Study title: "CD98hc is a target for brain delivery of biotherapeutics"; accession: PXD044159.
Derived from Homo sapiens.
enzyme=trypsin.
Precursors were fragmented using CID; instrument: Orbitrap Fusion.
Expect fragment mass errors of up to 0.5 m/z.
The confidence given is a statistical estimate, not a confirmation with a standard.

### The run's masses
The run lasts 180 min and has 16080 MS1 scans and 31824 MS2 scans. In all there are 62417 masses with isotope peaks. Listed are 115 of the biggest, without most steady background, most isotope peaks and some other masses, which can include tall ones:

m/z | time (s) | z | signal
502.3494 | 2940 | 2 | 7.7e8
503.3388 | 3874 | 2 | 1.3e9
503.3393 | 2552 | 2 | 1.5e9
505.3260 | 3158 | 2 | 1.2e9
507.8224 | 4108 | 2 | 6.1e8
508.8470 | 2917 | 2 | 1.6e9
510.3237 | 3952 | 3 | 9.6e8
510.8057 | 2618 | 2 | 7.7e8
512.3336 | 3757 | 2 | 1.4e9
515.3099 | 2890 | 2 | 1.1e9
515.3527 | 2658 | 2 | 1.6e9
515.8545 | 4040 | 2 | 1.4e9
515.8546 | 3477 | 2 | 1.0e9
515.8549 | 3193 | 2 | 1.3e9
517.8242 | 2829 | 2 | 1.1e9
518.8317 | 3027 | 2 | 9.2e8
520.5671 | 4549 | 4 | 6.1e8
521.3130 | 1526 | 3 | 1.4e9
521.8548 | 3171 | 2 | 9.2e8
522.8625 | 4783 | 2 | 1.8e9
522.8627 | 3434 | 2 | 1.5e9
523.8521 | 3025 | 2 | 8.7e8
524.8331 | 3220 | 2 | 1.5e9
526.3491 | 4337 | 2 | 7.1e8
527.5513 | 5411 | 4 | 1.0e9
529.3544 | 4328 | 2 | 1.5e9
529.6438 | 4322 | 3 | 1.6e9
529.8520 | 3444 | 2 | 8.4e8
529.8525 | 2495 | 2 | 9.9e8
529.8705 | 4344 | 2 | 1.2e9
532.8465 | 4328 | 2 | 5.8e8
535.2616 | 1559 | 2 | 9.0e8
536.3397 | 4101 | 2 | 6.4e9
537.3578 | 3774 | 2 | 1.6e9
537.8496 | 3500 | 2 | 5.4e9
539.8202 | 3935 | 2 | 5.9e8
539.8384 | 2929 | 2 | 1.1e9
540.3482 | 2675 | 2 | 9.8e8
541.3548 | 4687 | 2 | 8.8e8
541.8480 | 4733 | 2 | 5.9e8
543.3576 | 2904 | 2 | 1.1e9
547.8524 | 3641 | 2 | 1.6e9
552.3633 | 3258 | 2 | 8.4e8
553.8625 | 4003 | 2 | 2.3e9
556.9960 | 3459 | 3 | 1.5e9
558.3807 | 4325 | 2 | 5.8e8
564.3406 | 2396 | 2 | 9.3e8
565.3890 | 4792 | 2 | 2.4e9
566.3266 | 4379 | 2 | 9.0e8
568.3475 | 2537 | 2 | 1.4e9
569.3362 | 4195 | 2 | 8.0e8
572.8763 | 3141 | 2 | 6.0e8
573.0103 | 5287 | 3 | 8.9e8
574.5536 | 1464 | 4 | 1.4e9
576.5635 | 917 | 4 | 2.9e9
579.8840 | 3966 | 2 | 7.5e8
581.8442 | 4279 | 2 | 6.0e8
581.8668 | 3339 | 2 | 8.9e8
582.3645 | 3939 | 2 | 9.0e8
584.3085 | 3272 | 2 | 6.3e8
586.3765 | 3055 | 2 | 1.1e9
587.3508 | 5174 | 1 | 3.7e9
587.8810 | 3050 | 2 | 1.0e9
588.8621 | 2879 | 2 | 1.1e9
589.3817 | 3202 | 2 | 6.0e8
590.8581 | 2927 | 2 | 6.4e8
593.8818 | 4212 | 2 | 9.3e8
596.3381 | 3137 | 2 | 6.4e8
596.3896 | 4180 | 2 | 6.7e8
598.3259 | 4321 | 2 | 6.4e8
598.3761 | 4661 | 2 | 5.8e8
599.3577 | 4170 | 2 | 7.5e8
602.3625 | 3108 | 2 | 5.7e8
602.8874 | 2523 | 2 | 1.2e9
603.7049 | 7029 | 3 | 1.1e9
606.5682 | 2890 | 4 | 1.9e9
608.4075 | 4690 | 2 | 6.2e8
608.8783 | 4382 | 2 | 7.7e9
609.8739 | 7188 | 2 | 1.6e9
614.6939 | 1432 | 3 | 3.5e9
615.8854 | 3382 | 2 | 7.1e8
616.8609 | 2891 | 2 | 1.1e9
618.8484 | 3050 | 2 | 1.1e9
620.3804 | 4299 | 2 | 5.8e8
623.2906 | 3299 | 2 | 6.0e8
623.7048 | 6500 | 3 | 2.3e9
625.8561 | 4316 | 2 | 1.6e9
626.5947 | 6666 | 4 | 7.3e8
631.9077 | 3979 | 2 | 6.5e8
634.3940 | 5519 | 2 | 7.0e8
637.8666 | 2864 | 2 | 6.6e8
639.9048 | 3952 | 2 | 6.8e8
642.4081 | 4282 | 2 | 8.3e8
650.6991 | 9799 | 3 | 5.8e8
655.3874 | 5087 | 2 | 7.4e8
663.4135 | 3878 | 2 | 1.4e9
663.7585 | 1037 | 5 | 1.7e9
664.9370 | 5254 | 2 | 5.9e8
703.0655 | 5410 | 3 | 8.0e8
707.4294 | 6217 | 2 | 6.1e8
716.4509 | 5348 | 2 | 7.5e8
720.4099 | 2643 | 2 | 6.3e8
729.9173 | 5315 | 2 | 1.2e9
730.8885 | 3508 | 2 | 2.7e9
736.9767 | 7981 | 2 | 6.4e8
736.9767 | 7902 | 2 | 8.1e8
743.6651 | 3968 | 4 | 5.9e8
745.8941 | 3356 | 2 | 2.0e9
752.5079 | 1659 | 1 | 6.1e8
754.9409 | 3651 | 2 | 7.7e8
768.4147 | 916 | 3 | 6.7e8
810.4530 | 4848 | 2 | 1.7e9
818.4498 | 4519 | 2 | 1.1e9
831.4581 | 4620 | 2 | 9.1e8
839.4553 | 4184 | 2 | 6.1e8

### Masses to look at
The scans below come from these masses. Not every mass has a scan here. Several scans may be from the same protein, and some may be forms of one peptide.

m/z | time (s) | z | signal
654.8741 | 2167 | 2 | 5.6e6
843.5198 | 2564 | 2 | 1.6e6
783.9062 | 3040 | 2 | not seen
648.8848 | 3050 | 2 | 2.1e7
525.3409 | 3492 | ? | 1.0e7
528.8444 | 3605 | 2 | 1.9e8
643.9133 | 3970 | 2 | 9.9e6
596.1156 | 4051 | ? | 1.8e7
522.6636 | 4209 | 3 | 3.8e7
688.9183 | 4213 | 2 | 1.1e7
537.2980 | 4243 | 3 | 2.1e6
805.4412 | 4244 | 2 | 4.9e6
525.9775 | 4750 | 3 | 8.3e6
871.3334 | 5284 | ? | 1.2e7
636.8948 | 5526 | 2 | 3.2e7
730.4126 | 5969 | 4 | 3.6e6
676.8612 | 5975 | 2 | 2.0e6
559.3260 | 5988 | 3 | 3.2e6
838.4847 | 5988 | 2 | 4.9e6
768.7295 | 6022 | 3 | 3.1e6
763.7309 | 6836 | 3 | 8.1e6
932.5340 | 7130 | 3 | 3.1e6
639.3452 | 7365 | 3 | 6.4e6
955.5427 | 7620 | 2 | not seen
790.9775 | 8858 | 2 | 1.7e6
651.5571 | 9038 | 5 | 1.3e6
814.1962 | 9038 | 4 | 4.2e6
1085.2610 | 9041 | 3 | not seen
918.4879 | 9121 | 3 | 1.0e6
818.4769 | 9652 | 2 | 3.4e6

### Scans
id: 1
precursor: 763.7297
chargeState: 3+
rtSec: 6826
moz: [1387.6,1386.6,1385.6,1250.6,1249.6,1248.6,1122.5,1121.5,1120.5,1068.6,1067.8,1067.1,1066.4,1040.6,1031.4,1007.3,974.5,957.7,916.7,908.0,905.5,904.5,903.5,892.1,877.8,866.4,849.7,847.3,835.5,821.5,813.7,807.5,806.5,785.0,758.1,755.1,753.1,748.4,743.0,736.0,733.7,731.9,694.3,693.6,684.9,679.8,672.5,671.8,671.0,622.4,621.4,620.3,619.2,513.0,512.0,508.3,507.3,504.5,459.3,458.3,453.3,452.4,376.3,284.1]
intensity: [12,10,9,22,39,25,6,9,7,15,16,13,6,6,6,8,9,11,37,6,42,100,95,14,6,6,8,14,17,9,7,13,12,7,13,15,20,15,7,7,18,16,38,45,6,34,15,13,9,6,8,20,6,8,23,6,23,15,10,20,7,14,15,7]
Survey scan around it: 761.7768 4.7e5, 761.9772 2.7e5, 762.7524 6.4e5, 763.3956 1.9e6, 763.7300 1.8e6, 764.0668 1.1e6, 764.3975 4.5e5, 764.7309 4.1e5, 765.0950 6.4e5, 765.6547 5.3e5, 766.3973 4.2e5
Candidate: [+229.1629]-LDC[+57.0215]TQC[+57.0215]LQ[+0.9840]HPWLMK[+229.1629] (60%); alternatively [+229.1629]-LDC[+57.0215]TQC[+57.0215]LQHPWLMK[+229.1629] at M+1 (25%)
Either deamidation, or the instrument picked a heavier isotope.
From: Myosin light chain kinase, smooth muscle (MYLK, Q15746)
Annotated peaks (top candidate):
376.3 → y1
452.4 → y5++
458.3 → b2
507.3 → y2
508.3 → y2 iso1
620.3 → y3
621.4 → y3 iso1
684.9 → b9-H2O++
693.6 → b9++
806.5 → y4
835.5 → b11++
847.3 → b5
892.1 → b12++
903.5 → y5
916.7 → y12++
957.7 → b13++
1007.3 → b6
1040.6 → y6
1120.5 → b7
1249.6 → b8
1250.6 → b8 iso1
1386.6 → b9

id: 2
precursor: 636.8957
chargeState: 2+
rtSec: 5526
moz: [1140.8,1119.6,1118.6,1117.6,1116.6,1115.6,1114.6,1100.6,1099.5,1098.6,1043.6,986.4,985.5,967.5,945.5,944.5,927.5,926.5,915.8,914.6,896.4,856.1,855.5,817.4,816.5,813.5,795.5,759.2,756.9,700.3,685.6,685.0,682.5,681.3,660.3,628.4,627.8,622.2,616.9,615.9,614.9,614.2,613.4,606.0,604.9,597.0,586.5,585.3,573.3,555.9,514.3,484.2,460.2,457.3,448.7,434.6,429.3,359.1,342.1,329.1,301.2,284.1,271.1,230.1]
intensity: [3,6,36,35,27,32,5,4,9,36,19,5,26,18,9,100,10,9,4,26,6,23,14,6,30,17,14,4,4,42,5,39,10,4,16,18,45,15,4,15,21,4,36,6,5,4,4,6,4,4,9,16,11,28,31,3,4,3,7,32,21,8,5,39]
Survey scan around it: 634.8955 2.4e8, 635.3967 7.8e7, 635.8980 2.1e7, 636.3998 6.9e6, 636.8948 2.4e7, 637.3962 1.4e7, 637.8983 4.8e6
Candidate: [+229.1629]-VQGVSLTALR (99%)
From: Kelch repeat and BTB domain-containing protein 11 (KBTBD11, O94819)
Annotated peaks:
271.1 → y2-NH3
301.2 → a1
329.1 → b1
342.1 → y3-NH3
359.1 → y3
429.3 → a2
457.3 → b2
460.2 → y4
514.3 → b3
573.3 → y5
585.3 → a4
613.4 → b4
614.2 → b4 iso1
627.8 → parent-H2O++
660.3 → y6
682.5 → b5-H2O
700.3 → b5
795.5 → b6-H2O
813.5 → b6
816.5 → y8
817.4 → y8 iso1
896.4 → b7-H2O
914.6 → b7
926.5 → y9-H2O
927.5 → y9-NH3
944.5 → y9
945.5 → y9 iso1
967.5 → b8-H2O
985.5 → b8
986.4 → b8 iso1
1098.6 → b9
1099.5 → b9 iso1

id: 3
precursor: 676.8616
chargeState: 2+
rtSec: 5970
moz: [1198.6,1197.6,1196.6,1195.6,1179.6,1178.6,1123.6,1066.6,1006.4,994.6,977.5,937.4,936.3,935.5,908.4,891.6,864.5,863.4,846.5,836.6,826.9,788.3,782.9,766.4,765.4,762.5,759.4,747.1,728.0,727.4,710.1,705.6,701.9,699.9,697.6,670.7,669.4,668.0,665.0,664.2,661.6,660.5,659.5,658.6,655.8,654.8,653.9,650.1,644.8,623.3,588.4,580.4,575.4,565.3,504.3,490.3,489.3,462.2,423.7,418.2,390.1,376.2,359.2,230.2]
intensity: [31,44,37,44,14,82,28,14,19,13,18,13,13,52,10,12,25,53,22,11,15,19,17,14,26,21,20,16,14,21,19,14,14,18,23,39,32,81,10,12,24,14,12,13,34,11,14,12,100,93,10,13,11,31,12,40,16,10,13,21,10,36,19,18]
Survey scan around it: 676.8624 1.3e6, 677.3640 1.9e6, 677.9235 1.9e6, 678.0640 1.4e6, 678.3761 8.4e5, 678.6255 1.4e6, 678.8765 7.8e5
Candidate: [+229.1629]-GMFLSVAAGDR (99%)
From: Sushi domain-containing protein 2 (SUSD2, Q9UGT4)
Annotated peaks:
390.1 → a2
418.2 → y4 or b2
489.3 → y5
565.3 → b3
588.4 → y6
668.0 → parent-H2O++
765.4 → b5
766.4 → b5 iso1
788.3 → y8
846.5 → b6-H2O
935.5 → y9
1006.4 → b8
1066.6 → y10
1178.6 → b10
1179.6 → b10 iso1

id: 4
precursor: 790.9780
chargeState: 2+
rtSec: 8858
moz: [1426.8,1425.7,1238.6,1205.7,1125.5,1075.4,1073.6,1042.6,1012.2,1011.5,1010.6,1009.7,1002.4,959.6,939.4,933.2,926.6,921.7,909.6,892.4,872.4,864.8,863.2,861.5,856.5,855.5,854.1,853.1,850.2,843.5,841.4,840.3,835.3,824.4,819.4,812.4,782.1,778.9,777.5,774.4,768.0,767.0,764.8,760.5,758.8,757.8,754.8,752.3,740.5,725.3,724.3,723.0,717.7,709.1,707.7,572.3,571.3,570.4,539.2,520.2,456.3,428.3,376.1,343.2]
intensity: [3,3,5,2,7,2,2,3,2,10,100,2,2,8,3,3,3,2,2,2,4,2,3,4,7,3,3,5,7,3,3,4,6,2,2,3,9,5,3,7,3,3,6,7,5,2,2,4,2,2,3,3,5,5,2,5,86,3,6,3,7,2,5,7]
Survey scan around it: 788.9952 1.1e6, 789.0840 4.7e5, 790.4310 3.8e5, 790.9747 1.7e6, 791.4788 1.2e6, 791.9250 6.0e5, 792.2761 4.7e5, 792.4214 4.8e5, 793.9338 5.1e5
Candidate: [+229.1629]-LIDPGFGIYK[+229.1629] (99%)
From: E3 ubiquitin-protein ligase UHRF2 (UHRF2, Q96PU4)
Annotated peaks:
343.2 → b1
376.1 → y1
428.3 → a2
456.3 → b2
539.2 → y2
571.3 → b3
572.3 → b3 iso1
782.1 → parent-H2O++
856.5 → y5
872.4 → b6
1010.6 → y7
1011.5 → y7 iso1
1042.6 → b8
1125.5 → y8
1205.7 → b9
1238.6 → y9

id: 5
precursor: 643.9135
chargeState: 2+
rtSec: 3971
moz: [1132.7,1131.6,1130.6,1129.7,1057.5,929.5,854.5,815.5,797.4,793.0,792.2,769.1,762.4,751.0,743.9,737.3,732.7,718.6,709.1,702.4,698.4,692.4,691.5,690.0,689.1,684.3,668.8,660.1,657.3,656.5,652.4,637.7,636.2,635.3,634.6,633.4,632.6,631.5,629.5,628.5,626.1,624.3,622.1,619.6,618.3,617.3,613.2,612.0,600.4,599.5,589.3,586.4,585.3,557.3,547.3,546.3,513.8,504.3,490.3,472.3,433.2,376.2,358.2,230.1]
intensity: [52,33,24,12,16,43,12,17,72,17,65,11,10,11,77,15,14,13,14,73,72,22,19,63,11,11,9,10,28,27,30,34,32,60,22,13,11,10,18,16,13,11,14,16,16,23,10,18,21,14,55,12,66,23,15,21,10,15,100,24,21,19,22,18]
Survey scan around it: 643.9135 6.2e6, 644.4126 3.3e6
Candidate: [+229.1629]-QNILVGGK[+229.1629] (99%)
From: Junctophilin-3 (JPH3, Q8WXH2)
Annotated peaks:
358.2 → b1
376.2 → y1
433.2 → y2
472.3 → b2 or y3-H2O
490.3 → y3
557.3 → a3
585.3 → b3
586.4 → b3 iso1
589.3 → y4
635.3 → parent-H2O++
698.4 → b4
702.4 → y5
797.4 → b5
815.5 → y6
854.5 → b6
929.5 → y7

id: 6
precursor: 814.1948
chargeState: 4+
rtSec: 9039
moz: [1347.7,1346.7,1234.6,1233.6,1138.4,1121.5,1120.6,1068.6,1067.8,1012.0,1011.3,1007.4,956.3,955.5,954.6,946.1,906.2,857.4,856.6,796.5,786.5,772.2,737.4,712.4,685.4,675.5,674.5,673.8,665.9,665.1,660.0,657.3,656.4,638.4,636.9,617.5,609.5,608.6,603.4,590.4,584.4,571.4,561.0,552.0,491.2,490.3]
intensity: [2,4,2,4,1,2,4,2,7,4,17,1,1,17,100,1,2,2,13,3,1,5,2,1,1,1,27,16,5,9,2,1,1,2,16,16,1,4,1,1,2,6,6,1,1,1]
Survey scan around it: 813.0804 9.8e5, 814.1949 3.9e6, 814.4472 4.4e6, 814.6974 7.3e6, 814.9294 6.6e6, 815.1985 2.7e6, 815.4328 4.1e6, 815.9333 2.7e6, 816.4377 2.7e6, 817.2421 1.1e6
Candidate: HIAQLAGNSDLILPVPAFNVINGGSHAGNK[+229.1629] (90%)
From: Gamma-enolase (ENO2, P09104)
Annotated peaks:
561.0 → b11++
571.4 → y15+++
617.5 → b12++
636.9 → y17+++
673.8 → b13++
772.2 → b15++
856.6 → y15++
954.6 → y17++
1011.3 → y18++
1067.8 → y19++
1120.6 → b11
1121.5 → b11 iso1
1233.6 → b12
1234.6 → b12 iso1
1346.7 → b13
1347.7 → b13 iso1

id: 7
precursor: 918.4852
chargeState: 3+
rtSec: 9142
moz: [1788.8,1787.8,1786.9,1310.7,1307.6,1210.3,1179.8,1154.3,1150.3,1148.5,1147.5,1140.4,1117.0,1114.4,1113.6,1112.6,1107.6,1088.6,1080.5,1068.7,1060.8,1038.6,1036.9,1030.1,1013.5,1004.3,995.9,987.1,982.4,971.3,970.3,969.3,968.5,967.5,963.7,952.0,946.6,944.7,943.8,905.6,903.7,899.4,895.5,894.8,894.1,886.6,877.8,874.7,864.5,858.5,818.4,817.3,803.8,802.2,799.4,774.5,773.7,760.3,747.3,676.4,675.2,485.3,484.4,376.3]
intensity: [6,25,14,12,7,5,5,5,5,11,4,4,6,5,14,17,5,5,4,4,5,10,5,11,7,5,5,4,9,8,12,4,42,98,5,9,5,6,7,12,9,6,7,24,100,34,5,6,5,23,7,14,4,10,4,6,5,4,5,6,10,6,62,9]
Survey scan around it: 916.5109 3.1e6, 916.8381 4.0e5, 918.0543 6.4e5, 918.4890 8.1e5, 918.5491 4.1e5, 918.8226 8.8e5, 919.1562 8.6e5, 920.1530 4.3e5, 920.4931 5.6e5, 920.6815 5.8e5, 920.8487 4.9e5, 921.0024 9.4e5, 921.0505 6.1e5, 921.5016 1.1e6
Candidate: [+229.1629]-MQSLQPVVSC[+57.0215]GWLAPPPN[+0.9840]GQK[+229.1629] (75%); alternatively [+229.1629]-MQSLQPVVSC[+57.0215]GWLAPPPNGQ[+0.9840]K[+229.1629] (15%)
Same sequence; the site is what is uncertain.
From: Sushi domain-containing protein 2 (SUSD2, Q9UGT4)
Annotated peaks (top candidate):
376.3 → y1
484.4 → y7++
799.4 → b5-H2O
802.2 → b12++
817.3 → b5
818.4 → b5 iso1
858.5 → b13++
886.6 → a6
894.1 → b14++
967.5 → y7
968.5 → y7 iso1
982.4 → b16-H2O++ or b16-NH3++
1013.5 → b7
1038.6 → y8
1112.6 → b8
1113.6 → b8 iso1
1786.9 → b14

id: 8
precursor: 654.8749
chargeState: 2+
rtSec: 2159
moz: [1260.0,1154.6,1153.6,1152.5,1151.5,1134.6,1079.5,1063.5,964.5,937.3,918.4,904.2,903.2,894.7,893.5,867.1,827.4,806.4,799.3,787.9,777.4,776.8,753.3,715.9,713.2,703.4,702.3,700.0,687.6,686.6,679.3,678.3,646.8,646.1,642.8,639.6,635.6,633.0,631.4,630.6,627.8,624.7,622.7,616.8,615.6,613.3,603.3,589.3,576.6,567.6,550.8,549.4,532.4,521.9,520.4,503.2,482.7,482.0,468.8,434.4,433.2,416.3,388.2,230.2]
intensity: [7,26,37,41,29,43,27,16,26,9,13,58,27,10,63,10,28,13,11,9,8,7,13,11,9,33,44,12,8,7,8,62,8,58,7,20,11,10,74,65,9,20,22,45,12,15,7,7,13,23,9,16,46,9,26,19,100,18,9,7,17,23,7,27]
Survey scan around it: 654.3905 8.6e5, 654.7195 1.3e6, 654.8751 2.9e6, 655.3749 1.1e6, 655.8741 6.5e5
Candidate: [+229.1629]-WSQPVHVAR (99%)
From: Protein 4.2 (EPB42, P16452)
Annotated peaks:
388.2 → a1
416.3 → b1
482.7 → b6++ or y4
503.2 → b2
532.4 → b7++
603.3 → a3
613.3 → b3-H2O
631.4 → b3
646.1 → parent-H2O++
678.3 → y6
679.3 → y6 iso1
806.4 → y7
827.4 → b5
893.5 → y8
894.7 → y8 iso1
964.5 → b6
1063.5 → b7
1134.6 → b8

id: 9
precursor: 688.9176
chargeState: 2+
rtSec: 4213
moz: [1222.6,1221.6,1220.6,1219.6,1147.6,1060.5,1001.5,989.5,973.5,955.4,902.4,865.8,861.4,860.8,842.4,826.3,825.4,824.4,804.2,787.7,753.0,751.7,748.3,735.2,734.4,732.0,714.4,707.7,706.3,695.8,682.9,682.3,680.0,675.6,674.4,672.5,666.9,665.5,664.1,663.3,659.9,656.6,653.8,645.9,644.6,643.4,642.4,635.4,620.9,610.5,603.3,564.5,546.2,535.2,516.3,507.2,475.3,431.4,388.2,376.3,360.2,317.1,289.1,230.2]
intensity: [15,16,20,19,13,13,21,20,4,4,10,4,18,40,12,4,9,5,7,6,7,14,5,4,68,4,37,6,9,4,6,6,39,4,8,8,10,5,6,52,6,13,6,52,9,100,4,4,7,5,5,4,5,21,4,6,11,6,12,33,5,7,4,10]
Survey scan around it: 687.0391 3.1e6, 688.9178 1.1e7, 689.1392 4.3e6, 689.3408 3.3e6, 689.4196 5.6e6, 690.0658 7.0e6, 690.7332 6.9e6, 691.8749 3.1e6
Candidate: [+229.1629]-SAFQAPAVK[+229.1629] (99%)
From: Translocating chain-associated membrane protein 1 (TRAM1, Q15629)
Annotated peaks:
289.1 → a1
317.1 → b1
360.2 → a2
376.3 → y1
388.2 → b2
475.3 → y2
507.2 → a3
535.2 → b3
546.2 → y3
635.4 → a4
643.4 → y4
663.3 → b4
664.1 → b4 iso1
680.0 → parent-H2O++
706.3 → a5
714.4 → y5
734.4 → b5
735.2 → b5 iso1
825.4 → y6-NH3
826.3 → y6-NH3 iso1
842.4 → y6
902.4 → b7
989.5 → y7
1001.5 → b8
1060.5 → y8

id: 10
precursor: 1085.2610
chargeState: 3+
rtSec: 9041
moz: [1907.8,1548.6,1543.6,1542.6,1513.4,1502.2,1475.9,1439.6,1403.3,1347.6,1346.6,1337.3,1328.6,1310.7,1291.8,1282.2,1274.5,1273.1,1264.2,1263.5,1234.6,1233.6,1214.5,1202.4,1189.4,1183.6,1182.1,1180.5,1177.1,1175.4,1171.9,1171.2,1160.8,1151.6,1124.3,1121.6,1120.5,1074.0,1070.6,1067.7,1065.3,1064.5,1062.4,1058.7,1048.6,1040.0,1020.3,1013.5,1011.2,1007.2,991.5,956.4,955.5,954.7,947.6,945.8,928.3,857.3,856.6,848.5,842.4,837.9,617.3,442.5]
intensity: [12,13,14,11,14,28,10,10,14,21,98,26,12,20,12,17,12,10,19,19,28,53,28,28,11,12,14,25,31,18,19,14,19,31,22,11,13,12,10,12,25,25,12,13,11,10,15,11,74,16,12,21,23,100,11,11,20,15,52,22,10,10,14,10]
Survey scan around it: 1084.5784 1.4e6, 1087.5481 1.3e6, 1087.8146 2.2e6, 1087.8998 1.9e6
Same neutral mass as scan 6, at another charge and at about the same time. Recurring here: scan 6's b11, b12, y15++, y17++, y18++ and y19++.
Candidate: HIAQLAGNSDLILPVPAFNVINGGSHAGNK[+229.1629] (99%)
From: Gamma-enolase (ENO2, P09104)
Annotated peaks:
617.3 → b6-NH3 or b12++
842.4 → y6
856.6 → y15++
954.7 → y17++
1011.2 → y18++
1058.7 → y19-H2O++
1067.7 → y19++
1070.6 → y9
1120.5 → b11
1121.6 → b11 iso1
1124.3 → y20++
1182.1 → y21++
1183.6 → y10
1233.6 → b12
1234.6 → b12 iso1
1282.2 → y23++
1310.7 → y24++
1328.6 → b13-H2O
1337.3 → y25-H2O++
1346.6 → b13 or y25++
1439.6 → b29++
1502.2 → y28++
1543.6 → y13
1907.8 → y17

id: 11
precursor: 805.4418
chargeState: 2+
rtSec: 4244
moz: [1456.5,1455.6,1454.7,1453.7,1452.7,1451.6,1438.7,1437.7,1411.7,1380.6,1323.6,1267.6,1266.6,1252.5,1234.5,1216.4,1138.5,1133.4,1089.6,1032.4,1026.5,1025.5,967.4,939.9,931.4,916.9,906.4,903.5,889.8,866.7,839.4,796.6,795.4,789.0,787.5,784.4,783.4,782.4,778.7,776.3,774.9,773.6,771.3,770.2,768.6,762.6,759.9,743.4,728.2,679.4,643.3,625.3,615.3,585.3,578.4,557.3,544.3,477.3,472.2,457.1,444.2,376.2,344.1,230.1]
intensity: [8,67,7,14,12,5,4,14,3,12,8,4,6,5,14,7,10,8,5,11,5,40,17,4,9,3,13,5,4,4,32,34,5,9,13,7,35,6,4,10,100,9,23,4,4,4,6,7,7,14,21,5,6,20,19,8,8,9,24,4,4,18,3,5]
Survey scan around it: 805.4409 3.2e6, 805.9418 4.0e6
Candidate: [+229.1629]-GGQLWC[+57.0215]TTTK[+229.1629] (99%)
From: Zinc finger protein ZFPM2 (ZFPM2, Q8WW38)
Annotated peaks:
344.1 → b2
376.2 → y1
444.2 → a3
472.2 → b3
477.3 → y2
557.3 → a4
578.4 → y3
585.3 → b4
679.4 → y4
743.4 → a5
771.3 → b5
796.6 → parent-H2O++
839.4 → y5
903.5 → a6
931.4 → b6
1025.5 → y6
1026.5 → y6 iso1
1032.4 → b7
1133.4 → b8
1138.5 → y7
1234.5 → b9
1266.6 → y8
1267.6 → y8 iso1
1323.6 → y9

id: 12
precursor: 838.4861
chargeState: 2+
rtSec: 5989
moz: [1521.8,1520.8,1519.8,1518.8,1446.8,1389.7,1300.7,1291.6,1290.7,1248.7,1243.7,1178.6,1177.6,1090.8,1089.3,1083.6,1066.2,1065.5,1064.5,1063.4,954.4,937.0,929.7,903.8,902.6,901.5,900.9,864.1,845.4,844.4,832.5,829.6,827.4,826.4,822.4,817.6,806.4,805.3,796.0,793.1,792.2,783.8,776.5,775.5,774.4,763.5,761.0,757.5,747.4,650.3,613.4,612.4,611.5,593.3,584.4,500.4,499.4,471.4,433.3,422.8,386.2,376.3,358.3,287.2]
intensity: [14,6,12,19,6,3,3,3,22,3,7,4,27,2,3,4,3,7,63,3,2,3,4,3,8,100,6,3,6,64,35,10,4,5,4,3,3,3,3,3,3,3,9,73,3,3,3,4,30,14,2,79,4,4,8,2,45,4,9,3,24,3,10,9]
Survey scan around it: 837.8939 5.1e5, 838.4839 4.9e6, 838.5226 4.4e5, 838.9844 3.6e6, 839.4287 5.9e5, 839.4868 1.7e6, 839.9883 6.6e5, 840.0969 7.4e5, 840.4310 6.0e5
Candidate: [+229.1629]-GVLLYGPPGC[+57.0215]GK[+229.1629] (99%)
From: Outer mitochondrial transmembrane helix translocase (ATAD1, Q8NBU5)
Annotated peaks:
287.2 → b1
358.3 → a2 or y1-H2O
376.3 → y1
386.2 → b2
422.8 → y6++
433.3 → y2
471.4 → a3
499.4 → b3
500.4 → b3 iso1
584.4 → a4
593.3 → y3
612.4 → b4
613.4 → b4 iso1
650.3 → y4
747.4 → y5
757.5 → b5-H2O
775.5 → b5
776.5 → b5 iso1
826.4 → y6-H2O
829.6 → parent-H2O++
832.5 → b6
844.4 → y6
845.4 → y6 iso1
901.5 → y7
902.6 → y7 iso1
929.7 → b7
1064.5 → y8
1083.6 → b9
1177.6 → y9
1178.6 → y9 iso1
1243.7 → b10
1290.7 → y10
1291.6 → y10 iso1
1300.7 → b11
1389.7 → y11

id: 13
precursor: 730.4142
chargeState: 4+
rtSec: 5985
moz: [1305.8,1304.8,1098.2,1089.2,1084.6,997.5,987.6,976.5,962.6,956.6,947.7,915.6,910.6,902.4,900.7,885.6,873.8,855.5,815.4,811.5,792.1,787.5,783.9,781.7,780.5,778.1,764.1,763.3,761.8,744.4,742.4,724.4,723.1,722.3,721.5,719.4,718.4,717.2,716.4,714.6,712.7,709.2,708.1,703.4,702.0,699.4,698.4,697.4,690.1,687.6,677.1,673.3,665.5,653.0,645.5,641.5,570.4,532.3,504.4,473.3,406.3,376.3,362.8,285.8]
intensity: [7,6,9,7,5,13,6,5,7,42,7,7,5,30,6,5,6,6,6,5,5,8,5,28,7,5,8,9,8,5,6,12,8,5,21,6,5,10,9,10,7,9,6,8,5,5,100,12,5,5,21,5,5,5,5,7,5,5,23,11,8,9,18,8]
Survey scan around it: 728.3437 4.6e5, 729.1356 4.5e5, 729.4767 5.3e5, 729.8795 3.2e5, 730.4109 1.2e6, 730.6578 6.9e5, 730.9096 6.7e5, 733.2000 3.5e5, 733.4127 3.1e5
Candidate: [+229.1629]-NLSPTPASPNQGPPPQVPVSPGPPK[+229.1629] (90%)
From: Endoplasmic reticulum junction formation protein lunapark (LNPK, Q9C0E8)
Annotated peaks:
285.8 → y3++
362.8 → y5++
376.3 → y1
406.3 → y6++
473.3 → y2
504.4 → y8++
570.4 → y3
641.5 → b4
697.4 → b12++
724.4 → y5
742.4 → b5
763.3 → y13++
792.1 → y14++
811.5 → y6
956.6 → b17++
997.5 → b8
1098.2 → b20++

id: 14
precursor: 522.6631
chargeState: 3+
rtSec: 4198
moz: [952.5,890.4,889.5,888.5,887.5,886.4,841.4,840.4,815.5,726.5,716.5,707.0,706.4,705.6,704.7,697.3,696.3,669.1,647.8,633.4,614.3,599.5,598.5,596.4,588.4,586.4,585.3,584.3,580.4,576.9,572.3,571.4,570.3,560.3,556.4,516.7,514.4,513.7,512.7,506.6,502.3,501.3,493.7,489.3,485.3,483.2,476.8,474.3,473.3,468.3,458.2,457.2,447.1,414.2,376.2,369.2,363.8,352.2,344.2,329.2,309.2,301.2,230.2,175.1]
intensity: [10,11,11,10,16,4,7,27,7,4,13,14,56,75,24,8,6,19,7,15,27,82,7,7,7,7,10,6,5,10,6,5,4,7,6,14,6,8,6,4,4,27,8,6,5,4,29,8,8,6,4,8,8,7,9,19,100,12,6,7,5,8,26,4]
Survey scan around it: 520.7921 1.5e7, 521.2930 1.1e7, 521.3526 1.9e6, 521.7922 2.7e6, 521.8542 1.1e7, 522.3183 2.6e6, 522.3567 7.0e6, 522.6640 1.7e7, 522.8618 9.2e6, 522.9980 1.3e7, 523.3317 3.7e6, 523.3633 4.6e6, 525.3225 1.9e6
Candidate: [+229.1629]-ALSLPEK[+229.1629]PPR (99%)
From: Kelch repeat and BTB domain-containing protein 11 (KBTBD11, O94819)
Annotated peaks:
175.1 → y1
301.2 → b1
352.2 → y3-NH3
363.8 → y4++
369.2 → y3
414.2 → b2
473.3 → a3
476.8 → y6++
501.3 → b3
502.3 → b3 iso1
516.7 → parent-H2O+++
576.9 → y8++
596.4 → b4-H2O
599.5 → b7++
614.3 → b4
633.4 → y9++
647.8 → b8++
696.3 → b9++
726.5 → y4
840.4 → b6
841.4 → b6 iso1
952.5 → y6

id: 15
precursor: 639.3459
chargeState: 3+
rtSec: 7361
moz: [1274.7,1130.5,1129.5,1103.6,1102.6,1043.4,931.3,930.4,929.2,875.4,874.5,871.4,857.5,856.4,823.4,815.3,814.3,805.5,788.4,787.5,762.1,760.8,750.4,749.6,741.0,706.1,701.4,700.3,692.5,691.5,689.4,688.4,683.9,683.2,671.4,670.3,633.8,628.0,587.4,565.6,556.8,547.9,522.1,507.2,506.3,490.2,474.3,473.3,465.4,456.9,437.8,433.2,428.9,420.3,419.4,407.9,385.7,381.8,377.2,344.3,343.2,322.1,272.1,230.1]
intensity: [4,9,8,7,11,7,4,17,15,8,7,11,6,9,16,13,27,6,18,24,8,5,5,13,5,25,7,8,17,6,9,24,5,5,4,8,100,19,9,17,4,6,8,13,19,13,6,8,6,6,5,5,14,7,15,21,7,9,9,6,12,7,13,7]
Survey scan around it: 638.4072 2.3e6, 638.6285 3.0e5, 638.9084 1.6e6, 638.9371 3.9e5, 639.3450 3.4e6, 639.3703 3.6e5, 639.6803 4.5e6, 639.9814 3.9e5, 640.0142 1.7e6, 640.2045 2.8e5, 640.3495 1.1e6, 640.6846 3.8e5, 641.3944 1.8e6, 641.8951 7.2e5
Candidate: [+229.1629]-IPFTVSLDNGHSFPR (99%)
From: Sushi domain-containing protein 2 (SUSD2, Q9UGT4)
Annotated peaks:
272.1 → y2
322.1 → y5++
343.2 → b1
377.2 → y10+++
407.9 → y7++
419.4 → y3
465.4 → y8++
506.3 → y4
565.6 → y10++
587.4 → b3
670.3 → b4-H2O
671.4 → b4-H2O iso1
688.4 → b4
689.4 → b4 iso1
700.3 → y6
706.1 → b11++
749.6 → b12++
787.5 → b5 or y14++
814.3 → y7
815.3 → y7 iso1
823.4 → b13++
871.4 → b14++
874.5 → b6
1102.6 → b8
1103.6 → b8 iso1
1129.5 → y10

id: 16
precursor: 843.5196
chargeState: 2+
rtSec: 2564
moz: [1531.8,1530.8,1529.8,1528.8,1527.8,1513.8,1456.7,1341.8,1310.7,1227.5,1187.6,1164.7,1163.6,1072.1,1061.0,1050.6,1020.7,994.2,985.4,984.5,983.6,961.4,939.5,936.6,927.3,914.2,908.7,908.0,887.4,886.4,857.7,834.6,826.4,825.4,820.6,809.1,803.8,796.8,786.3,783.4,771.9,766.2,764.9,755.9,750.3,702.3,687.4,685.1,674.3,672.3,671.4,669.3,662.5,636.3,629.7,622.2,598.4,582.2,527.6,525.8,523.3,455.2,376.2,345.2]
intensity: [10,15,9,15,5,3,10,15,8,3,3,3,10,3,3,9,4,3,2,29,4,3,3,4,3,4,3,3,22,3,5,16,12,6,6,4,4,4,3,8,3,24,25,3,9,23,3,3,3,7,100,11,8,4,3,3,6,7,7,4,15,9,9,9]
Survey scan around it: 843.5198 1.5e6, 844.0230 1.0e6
Candidate: [+229.1629]-DK[+229.1629]PHNIFK[+229.1629] (99%)
From: DnaJ homolog subfamily B member 1 (DNAJB1, P25685)
Annotated peaks:
345.2 → b1
376.2 → y1
523.3 → y2
636.3 → y3
671.4 → y7++
702.3 → b2
750.3 → y4
834.6 → parent-H2O++
887.4 → y5
936.6 → b4
984.5 → y6
985.4 → y6 iso1
1050.6 → b5
1163.6 → b6
1164.7 → b6 iso1
1310.7 → b7
1341.8 → y7

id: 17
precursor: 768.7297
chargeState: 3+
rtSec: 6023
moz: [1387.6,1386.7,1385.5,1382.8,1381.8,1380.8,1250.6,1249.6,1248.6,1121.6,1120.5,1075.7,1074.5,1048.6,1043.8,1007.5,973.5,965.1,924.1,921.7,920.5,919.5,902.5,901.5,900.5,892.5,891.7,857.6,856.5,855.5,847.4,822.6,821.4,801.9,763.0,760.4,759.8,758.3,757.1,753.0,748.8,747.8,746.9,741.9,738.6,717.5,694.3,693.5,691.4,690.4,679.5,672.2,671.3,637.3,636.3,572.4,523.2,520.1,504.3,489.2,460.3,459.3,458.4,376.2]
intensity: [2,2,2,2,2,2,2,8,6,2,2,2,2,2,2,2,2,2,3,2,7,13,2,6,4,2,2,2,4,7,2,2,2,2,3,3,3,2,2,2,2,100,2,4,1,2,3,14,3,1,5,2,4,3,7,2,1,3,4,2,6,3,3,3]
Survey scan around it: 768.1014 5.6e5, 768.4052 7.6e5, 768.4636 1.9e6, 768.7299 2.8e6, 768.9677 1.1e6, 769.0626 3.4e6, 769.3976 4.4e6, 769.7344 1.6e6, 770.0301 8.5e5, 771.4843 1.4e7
Candidate: [+229.1629]-LDC[+57.0215]TQC[+57.0215]LQHPWLM[+15.9949]K[+229.1629] (99%)
From: Myosin light chain kinase, smooth muscle (MYLK, Q15746)
Annotated peaks:
376.2 → y1
460.3 → y5++
636.3 → y3
637.3 → y3 iso1
693.5 → b9++
741.9 → b10++
822.6 → y4
847.4 → b5
901.5 → y5-H2O
902.5 → y5-H2O iso1
919.5 → y5
920.5 → y5 iso1
924.1 → y12++
1120.5 → b7
1121.6 → b7 iso1
1248.6 → b8
1385.5 → b9
1386.7 → b9 iso1

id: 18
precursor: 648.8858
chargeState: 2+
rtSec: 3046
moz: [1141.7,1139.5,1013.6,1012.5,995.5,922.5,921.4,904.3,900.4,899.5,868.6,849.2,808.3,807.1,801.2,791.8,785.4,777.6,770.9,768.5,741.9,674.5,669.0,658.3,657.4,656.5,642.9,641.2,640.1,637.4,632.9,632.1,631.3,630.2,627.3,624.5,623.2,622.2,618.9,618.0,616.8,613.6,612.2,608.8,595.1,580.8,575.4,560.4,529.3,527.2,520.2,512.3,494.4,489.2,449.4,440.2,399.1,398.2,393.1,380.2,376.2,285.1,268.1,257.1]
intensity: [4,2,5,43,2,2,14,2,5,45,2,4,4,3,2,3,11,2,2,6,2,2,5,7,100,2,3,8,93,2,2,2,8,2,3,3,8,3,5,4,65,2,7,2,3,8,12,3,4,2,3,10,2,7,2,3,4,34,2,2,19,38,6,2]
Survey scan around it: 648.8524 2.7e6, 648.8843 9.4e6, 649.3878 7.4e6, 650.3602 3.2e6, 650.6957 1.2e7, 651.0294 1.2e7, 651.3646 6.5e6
Candidate: FHINQPALK[+229.1629] (99%)
From: Outer mitochondrial transmembrane helix translocase (ATAD1, Q8NBU5)
Annotated peaks:
257.1 → a2
285.1 → b2
376.2 → y1
380.2 → b3-H2O
398.2 → b3
399.1 → b3 iso1
489.2 → y2
512.3 → b4
560.4 → y3
575.4 → y8++
622.2 → b5-H2O
623.2 → b5-NH3
640.1 → parent-H2O++
657.4 → y4
658.3 → y4 iso1
768.5 → y5-NH3
785.4 → y5
808.3 → b7
899.5 → y6
900.4 → y6 iso1
921.4 → b8
922.5 → b8 iso1
995.5 → y7-NH3
1012.5 → y7
1013.6 → y7 iso1

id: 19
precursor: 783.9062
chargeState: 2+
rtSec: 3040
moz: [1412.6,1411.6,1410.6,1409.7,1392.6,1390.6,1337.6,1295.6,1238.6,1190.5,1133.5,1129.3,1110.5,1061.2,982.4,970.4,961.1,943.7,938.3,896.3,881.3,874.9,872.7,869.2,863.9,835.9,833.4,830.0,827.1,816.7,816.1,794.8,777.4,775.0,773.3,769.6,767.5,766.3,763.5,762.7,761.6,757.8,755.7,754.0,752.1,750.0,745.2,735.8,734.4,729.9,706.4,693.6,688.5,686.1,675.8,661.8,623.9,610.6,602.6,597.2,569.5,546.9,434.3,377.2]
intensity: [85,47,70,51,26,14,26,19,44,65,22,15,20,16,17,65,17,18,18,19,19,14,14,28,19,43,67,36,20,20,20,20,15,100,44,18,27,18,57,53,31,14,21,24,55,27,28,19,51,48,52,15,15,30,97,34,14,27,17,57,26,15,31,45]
Candidate: [+229.1629]-FGYHFTQQGPR (99%)
From: Tropomodulin-1 (TMOD1, P28289) (or a close relative)
Annotated peaks:
377.2 → b1
434.3 → b2
569.5 → a3
597.2 → b3
706.4 → a4
734.4 → b4
775.0 → parent-H2O++
833.4 → y7
970.4 → y8
982.4 → b6
1110.5 → b7
1133.5 → y9
1190.5 → y10
1238.6 → b8
1295.6 → b9
1392.6 → b10

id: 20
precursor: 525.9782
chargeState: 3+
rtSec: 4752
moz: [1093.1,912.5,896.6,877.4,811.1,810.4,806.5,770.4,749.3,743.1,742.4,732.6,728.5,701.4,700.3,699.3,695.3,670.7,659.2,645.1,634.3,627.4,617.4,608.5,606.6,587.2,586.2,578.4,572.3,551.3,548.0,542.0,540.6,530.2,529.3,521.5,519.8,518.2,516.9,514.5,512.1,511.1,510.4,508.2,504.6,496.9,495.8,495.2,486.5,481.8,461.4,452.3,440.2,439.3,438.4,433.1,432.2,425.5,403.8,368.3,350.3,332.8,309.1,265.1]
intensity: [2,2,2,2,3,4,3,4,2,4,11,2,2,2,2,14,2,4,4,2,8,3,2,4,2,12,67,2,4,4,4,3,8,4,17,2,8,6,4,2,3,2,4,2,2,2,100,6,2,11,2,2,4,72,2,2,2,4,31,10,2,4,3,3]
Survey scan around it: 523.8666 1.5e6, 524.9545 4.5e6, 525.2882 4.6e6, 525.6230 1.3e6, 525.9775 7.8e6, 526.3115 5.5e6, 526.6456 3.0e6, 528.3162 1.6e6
Candidate: [+229.1629]-AHLLAAALGPAGER (99%)
From: Kelch repeat and BTB domain-containing protein 11 (KBTBD11, O94819)
Annotated peaks:
265.1 → y5++
332.8 → b4++
350.3 → y7++
368.3 → b5++
403.8 → b6++
432.2 → y4
439.3 → b7++
495.8 → b8++
529.3 → y5
530.2 → y5 iso1
551.3 → b3
586.2 → y6
587.2 → y6 iso1
608.5 → b11++
699.3 → y7
700.3 → y7 iso1
770.4 → y8
806.5 → b6
877.4 → b7
912.5 → y10

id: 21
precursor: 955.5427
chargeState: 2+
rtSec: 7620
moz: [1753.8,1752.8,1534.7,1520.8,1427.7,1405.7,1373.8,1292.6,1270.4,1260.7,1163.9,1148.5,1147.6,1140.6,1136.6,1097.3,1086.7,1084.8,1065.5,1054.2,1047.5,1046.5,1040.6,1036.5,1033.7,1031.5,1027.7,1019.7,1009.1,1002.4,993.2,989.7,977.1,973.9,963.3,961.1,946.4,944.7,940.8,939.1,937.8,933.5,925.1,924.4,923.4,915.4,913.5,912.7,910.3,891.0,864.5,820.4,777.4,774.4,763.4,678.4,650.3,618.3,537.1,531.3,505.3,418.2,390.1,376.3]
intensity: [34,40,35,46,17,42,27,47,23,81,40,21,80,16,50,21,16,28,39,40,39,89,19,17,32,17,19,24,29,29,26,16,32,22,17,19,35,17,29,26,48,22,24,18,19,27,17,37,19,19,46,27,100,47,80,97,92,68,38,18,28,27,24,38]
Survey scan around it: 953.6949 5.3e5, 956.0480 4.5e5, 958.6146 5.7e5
Candidate: [+229.1629]-C[+57.0215]FLLTSNAGVIEK[+229.1629] (99%)
From: Antiviral innate immune response receptor RIG-I (RIGI, O95786)
Annotated peaks:
376.3 → y1
390.1 → b1
505.3 → y2
537.1 → b2
618.3 → y3
650.3 → b3
763.4 → b4
774.4 → y5
864.5 → b5
923.4 → a6
933.5 → b6-H2O
946.4 → parent-H2O++
1046.5 → y8
1047.5 → y8 iso1
1065.5 → b7
1136.6 → b8
1147.6 → y9
1148.5 → y9 iso1
1260.7 → y10
1292.6 → b10
1373.8 → y11
1405.7 → b11
1520.8 → y12
1534.7 → b12

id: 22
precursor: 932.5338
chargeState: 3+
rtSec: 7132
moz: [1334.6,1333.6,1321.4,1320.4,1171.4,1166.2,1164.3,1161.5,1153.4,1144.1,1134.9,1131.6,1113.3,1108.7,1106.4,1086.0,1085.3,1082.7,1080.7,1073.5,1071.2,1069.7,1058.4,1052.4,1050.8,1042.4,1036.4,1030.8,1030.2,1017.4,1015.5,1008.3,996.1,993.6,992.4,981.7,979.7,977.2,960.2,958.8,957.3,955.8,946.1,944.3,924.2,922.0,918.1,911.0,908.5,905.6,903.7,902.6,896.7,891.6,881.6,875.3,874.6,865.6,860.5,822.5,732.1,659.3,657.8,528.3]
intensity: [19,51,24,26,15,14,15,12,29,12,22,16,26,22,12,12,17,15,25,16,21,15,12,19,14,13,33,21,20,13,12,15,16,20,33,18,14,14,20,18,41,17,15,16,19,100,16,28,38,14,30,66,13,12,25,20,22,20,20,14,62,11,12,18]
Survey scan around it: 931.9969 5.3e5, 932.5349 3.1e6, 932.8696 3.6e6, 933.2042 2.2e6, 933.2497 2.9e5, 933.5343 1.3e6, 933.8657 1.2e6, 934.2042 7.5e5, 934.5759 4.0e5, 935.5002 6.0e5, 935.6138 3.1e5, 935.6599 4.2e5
Candidate: [+229.1629]-QGIVHLDLK[+229.1629]PENIMC[+57.0215]VNK[+229.1629] (90%)
From: Myosin light chain kinase, smooth muscle (MYLK, Q15746)
Annotated peaks:
528.3 → b3
732.1 → b9++
860.5 → b6-NH3
902.6 → y11++
958.8 → b13++
960.2 → y12++
992.4 → b7
1085.3 → y14++
1134.9 → y15++
1333.6 → y9
1334.6 → y9 iso1

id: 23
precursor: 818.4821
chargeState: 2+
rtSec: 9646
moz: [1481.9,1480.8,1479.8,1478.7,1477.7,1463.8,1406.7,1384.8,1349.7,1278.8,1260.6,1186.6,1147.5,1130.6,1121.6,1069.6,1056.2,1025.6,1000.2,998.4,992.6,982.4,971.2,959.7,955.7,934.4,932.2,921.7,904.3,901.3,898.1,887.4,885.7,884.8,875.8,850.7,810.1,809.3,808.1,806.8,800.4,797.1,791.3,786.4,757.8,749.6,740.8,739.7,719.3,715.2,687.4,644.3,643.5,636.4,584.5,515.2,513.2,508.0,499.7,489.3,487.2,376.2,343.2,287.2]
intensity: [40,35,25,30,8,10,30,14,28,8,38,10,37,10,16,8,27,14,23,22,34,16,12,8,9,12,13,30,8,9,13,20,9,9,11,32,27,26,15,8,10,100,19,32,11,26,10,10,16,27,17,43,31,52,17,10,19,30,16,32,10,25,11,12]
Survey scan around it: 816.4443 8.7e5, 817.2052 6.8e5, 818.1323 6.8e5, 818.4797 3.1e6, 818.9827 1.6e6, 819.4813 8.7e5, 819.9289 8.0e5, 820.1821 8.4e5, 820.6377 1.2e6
Candidate: [+229.1629]-GPMEAATLFLK[+229.1629] (99%)
From: Antiviral innate immune response receptor RIG-I (RIGI, O95786)
Annotated peaks:
287.2 → b1
376.2 → y1
487.2 → a3
489.3 → y2
515.2 → b3
636.4 → y3
644.3 → b4
687.4 → a5
786.4 → b6
809.3 → parent-H2O++
850.7 → y5
887.4 → b7
921.7 → y6
982.4 → b8-H2O
992.6 → y7
1121.6 → y8
1147.5 → b9
1260.6 → b10
1349.7 → y10

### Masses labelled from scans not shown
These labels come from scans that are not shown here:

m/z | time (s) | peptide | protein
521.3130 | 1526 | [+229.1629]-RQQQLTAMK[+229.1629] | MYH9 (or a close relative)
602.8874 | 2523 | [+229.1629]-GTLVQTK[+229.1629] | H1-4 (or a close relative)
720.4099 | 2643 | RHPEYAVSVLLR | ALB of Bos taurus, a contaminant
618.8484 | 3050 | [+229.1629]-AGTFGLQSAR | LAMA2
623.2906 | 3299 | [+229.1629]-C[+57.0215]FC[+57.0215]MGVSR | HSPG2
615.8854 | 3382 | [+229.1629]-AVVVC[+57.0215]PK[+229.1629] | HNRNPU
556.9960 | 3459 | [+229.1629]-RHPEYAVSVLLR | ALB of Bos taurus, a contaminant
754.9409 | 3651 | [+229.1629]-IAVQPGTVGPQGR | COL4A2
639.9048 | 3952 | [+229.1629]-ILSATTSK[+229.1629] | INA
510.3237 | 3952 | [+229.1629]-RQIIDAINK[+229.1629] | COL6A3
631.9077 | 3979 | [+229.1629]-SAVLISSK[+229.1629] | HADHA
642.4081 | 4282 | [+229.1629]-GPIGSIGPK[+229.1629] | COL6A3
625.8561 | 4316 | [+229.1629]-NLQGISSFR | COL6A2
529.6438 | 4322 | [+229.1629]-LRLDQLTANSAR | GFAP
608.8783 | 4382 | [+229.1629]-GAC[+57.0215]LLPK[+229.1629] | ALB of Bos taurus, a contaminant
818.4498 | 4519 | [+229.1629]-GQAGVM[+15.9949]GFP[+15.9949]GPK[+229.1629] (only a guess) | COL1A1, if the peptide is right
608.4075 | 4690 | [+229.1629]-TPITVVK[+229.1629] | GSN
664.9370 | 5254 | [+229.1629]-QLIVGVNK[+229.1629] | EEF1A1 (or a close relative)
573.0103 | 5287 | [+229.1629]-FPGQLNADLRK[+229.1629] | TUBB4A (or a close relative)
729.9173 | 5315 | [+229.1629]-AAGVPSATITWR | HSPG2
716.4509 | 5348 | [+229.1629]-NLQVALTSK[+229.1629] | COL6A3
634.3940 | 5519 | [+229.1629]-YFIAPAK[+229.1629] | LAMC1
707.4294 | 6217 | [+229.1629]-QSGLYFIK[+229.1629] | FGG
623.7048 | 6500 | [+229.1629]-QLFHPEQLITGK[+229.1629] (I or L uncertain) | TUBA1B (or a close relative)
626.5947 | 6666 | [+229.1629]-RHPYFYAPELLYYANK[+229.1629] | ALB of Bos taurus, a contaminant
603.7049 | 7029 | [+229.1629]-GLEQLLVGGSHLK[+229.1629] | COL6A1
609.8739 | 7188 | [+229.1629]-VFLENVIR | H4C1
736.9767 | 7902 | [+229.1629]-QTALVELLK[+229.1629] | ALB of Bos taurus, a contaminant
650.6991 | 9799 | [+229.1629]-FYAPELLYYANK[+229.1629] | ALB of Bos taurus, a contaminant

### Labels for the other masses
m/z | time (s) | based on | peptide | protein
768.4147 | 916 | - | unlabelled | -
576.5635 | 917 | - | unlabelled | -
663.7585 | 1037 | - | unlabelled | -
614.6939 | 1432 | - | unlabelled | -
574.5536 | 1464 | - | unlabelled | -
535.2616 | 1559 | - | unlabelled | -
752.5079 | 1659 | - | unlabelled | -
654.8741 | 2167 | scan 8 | [+229.1629]-WSQPVHVAR | EPB42
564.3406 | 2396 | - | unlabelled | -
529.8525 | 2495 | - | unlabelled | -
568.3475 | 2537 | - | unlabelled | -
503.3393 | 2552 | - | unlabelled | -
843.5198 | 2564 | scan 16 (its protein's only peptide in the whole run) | [+229.1629]-DK[+229.1629]PHNIFK[+229.1629] | DNAJB1 (rests on one peptide)
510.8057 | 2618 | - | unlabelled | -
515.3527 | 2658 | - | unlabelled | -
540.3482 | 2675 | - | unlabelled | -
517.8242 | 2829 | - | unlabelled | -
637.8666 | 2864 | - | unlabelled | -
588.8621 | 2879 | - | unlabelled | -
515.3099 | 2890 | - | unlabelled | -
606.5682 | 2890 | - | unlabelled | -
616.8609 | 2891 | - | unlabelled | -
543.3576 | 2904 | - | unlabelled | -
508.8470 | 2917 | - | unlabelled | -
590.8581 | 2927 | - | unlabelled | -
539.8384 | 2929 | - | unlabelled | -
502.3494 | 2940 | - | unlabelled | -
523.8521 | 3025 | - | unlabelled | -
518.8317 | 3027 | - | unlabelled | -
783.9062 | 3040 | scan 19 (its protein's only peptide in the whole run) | [+229.1629]-FGYHFTQQGPR | TMOD1 (or a close relative) (rests on one peptide)
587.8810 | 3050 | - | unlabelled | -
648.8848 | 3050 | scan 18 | FHINQPALK[+229.1629] | ATAD1
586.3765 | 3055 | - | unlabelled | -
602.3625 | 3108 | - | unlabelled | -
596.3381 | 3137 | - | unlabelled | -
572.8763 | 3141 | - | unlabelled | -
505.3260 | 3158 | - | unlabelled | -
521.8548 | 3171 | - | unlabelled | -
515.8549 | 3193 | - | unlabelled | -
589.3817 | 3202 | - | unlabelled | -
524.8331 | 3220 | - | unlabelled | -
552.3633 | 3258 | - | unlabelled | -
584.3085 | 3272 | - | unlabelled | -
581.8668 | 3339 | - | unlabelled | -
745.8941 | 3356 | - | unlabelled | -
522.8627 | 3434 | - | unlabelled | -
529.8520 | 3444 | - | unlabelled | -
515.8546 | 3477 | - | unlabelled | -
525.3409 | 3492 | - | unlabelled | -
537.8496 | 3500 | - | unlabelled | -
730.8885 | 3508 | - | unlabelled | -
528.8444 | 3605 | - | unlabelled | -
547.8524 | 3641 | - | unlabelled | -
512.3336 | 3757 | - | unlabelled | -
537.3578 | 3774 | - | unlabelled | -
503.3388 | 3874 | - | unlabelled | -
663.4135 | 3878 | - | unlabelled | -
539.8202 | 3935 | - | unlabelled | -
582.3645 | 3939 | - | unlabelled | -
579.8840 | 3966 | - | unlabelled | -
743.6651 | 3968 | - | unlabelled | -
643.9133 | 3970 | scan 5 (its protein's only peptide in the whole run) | [+229.1629]-QNILVGGK[+229.1629] | JPH3 (rests on one peptide)
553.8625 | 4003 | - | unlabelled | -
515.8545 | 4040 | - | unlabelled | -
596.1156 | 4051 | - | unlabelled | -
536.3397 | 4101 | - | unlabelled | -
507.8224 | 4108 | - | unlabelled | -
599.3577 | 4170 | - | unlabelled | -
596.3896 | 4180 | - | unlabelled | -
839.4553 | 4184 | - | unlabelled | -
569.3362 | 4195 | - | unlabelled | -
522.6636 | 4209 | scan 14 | [+229.1629]-ALSLPEK[+229.1629]PPR | KBTBD11
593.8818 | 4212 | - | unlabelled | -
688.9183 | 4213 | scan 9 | [+229.1629]-SAFQAPAVK[+229.1629] | TRAM1
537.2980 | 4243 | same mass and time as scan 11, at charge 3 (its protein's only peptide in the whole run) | [+229.1629]-GGQLWC[+57.0215]TTTK[+229.1629] | ZFPM2 (rests on one peptide)
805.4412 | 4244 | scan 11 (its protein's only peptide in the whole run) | [+229.1629]-GGQLWC[+57.0215]TTTK[+229.1629] | ZFPM2 (rests on one peptide)
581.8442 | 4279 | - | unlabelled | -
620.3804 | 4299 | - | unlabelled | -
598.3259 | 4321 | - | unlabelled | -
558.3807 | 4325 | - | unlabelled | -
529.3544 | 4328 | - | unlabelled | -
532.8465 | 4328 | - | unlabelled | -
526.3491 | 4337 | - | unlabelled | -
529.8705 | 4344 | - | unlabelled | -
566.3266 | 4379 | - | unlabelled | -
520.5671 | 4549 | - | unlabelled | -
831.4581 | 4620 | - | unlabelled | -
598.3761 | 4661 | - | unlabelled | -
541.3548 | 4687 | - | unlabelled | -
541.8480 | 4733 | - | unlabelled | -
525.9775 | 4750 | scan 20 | [+229.1629]-AHLLAAALGPAGER | KBTBD11
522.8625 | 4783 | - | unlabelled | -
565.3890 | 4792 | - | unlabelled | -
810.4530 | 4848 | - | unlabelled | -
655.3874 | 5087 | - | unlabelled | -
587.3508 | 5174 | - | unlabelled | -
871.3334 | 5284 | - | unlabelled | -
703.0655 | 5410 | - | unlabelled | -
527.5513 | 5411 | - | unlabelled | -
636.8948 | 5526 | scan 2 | [+229.1629]-VQGVSLTALR | KBTBD11
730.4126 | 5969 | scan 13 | [+229.1629]-NLSPTPASPNQGPPPQVPVSPGPPK[+229.1629] | LNPK
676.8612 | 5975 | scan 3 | [+229.1629]-GMFLSVAAGDR | SUSD2
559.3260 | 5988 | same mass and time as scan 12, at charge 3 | [+229.1629]-GVLLYGPPGC[+57.0215]GK[+229.1629] | ATAD1
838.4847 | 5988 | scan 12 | [+229.1629]-GVLLYGPPGC[+57.0215]GK[+229.1629] | ATAD1
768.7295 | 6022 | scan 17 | [+229.1629]-LDC[+57.0215]TQC[+57.0215]LQHPWLM[+15.9949]K[+229.1629] | MYLK
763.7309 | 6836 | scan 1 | [+229.1629]-LDC[+57.0215]TQC[+57.0215]LQ[+0.9840]HPWLMK[+229.1629] (uncertain) | MYLK
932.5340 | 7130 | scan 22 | [+229.1629]-QGIVHLDLK[+229.1629]PENIMC[+57.0215]VNK[+229.1629] | MYLK
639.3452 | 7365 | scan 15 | [+229.1629]-IPFTVSLDNGHSFPR | SUSD2
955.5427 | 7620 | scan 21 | [+229.1629]-C[+57.0215]FLLTSNAGVIEK[+229.1629] | RIGI
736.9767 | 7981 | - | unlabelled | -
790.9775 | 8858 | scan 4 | [+229.1629]-LIDPGFGIYK[+229.1629] | UHRF2
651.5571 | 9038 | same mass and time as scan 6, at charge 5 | HIAQLAGNSDLILPVPAFNVINGGSHAGNK[+229.1629] | ENO2
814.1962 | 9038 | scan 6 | HIAQLAGNSDLILPVPAFNVINGGSHAGNK[+229.1629] | ENO2
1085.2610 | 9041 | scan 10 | HIAQLAGNSDLILPVPAFNVINGGSHAGNK[+229.1629] | ENO2
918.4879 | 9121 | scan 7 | [+229.1629]-MQSLQPVVSC[+57.0215]GWLAPPPN[+0.9840]GQK[+229.1629] (site uncertain) | SUSD2
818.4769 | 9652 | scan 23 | [+229.1629]-GPMEAATLFLK[+229.1629] | RIGI

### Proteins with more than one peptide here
- Scans 1, 17 and 22: 2 peptides of Myosin light chain kinase, smooth muscle (MYLK, Q15746). These scans cover residues 1579-1596 and 1708-1721 of its 1914 residues.
- Scans 2, 14 and 20: 3 peptides of Kelch repeat and BTB domain-containing protein 11 (KBTBD11, O94819). These scans cover residues 176-185, 294-307 and 608-617 of its 623 residues.
- Scans 3, 7 and 15: 3 peptides of Sushi domain-containing protein 2 (SUSD2, Q9UGT4). These scans cover residues 126-140, 548-558 and 716-736 of its 822 residues.
- Scans 12 and 18: 2 peptides of Outer mitochondrial transmembrane helix translocase (ATAD1, Q8NBU5). These scans cover residues 128-139 and 255-263 of its 361 residues.
- Scans 21 and 23: 2 peptides of Antiviral innate immune response receptor RIG-I (RIGI, O95786). These scans cover residues 49-59 and 738-750 of its 925 residues.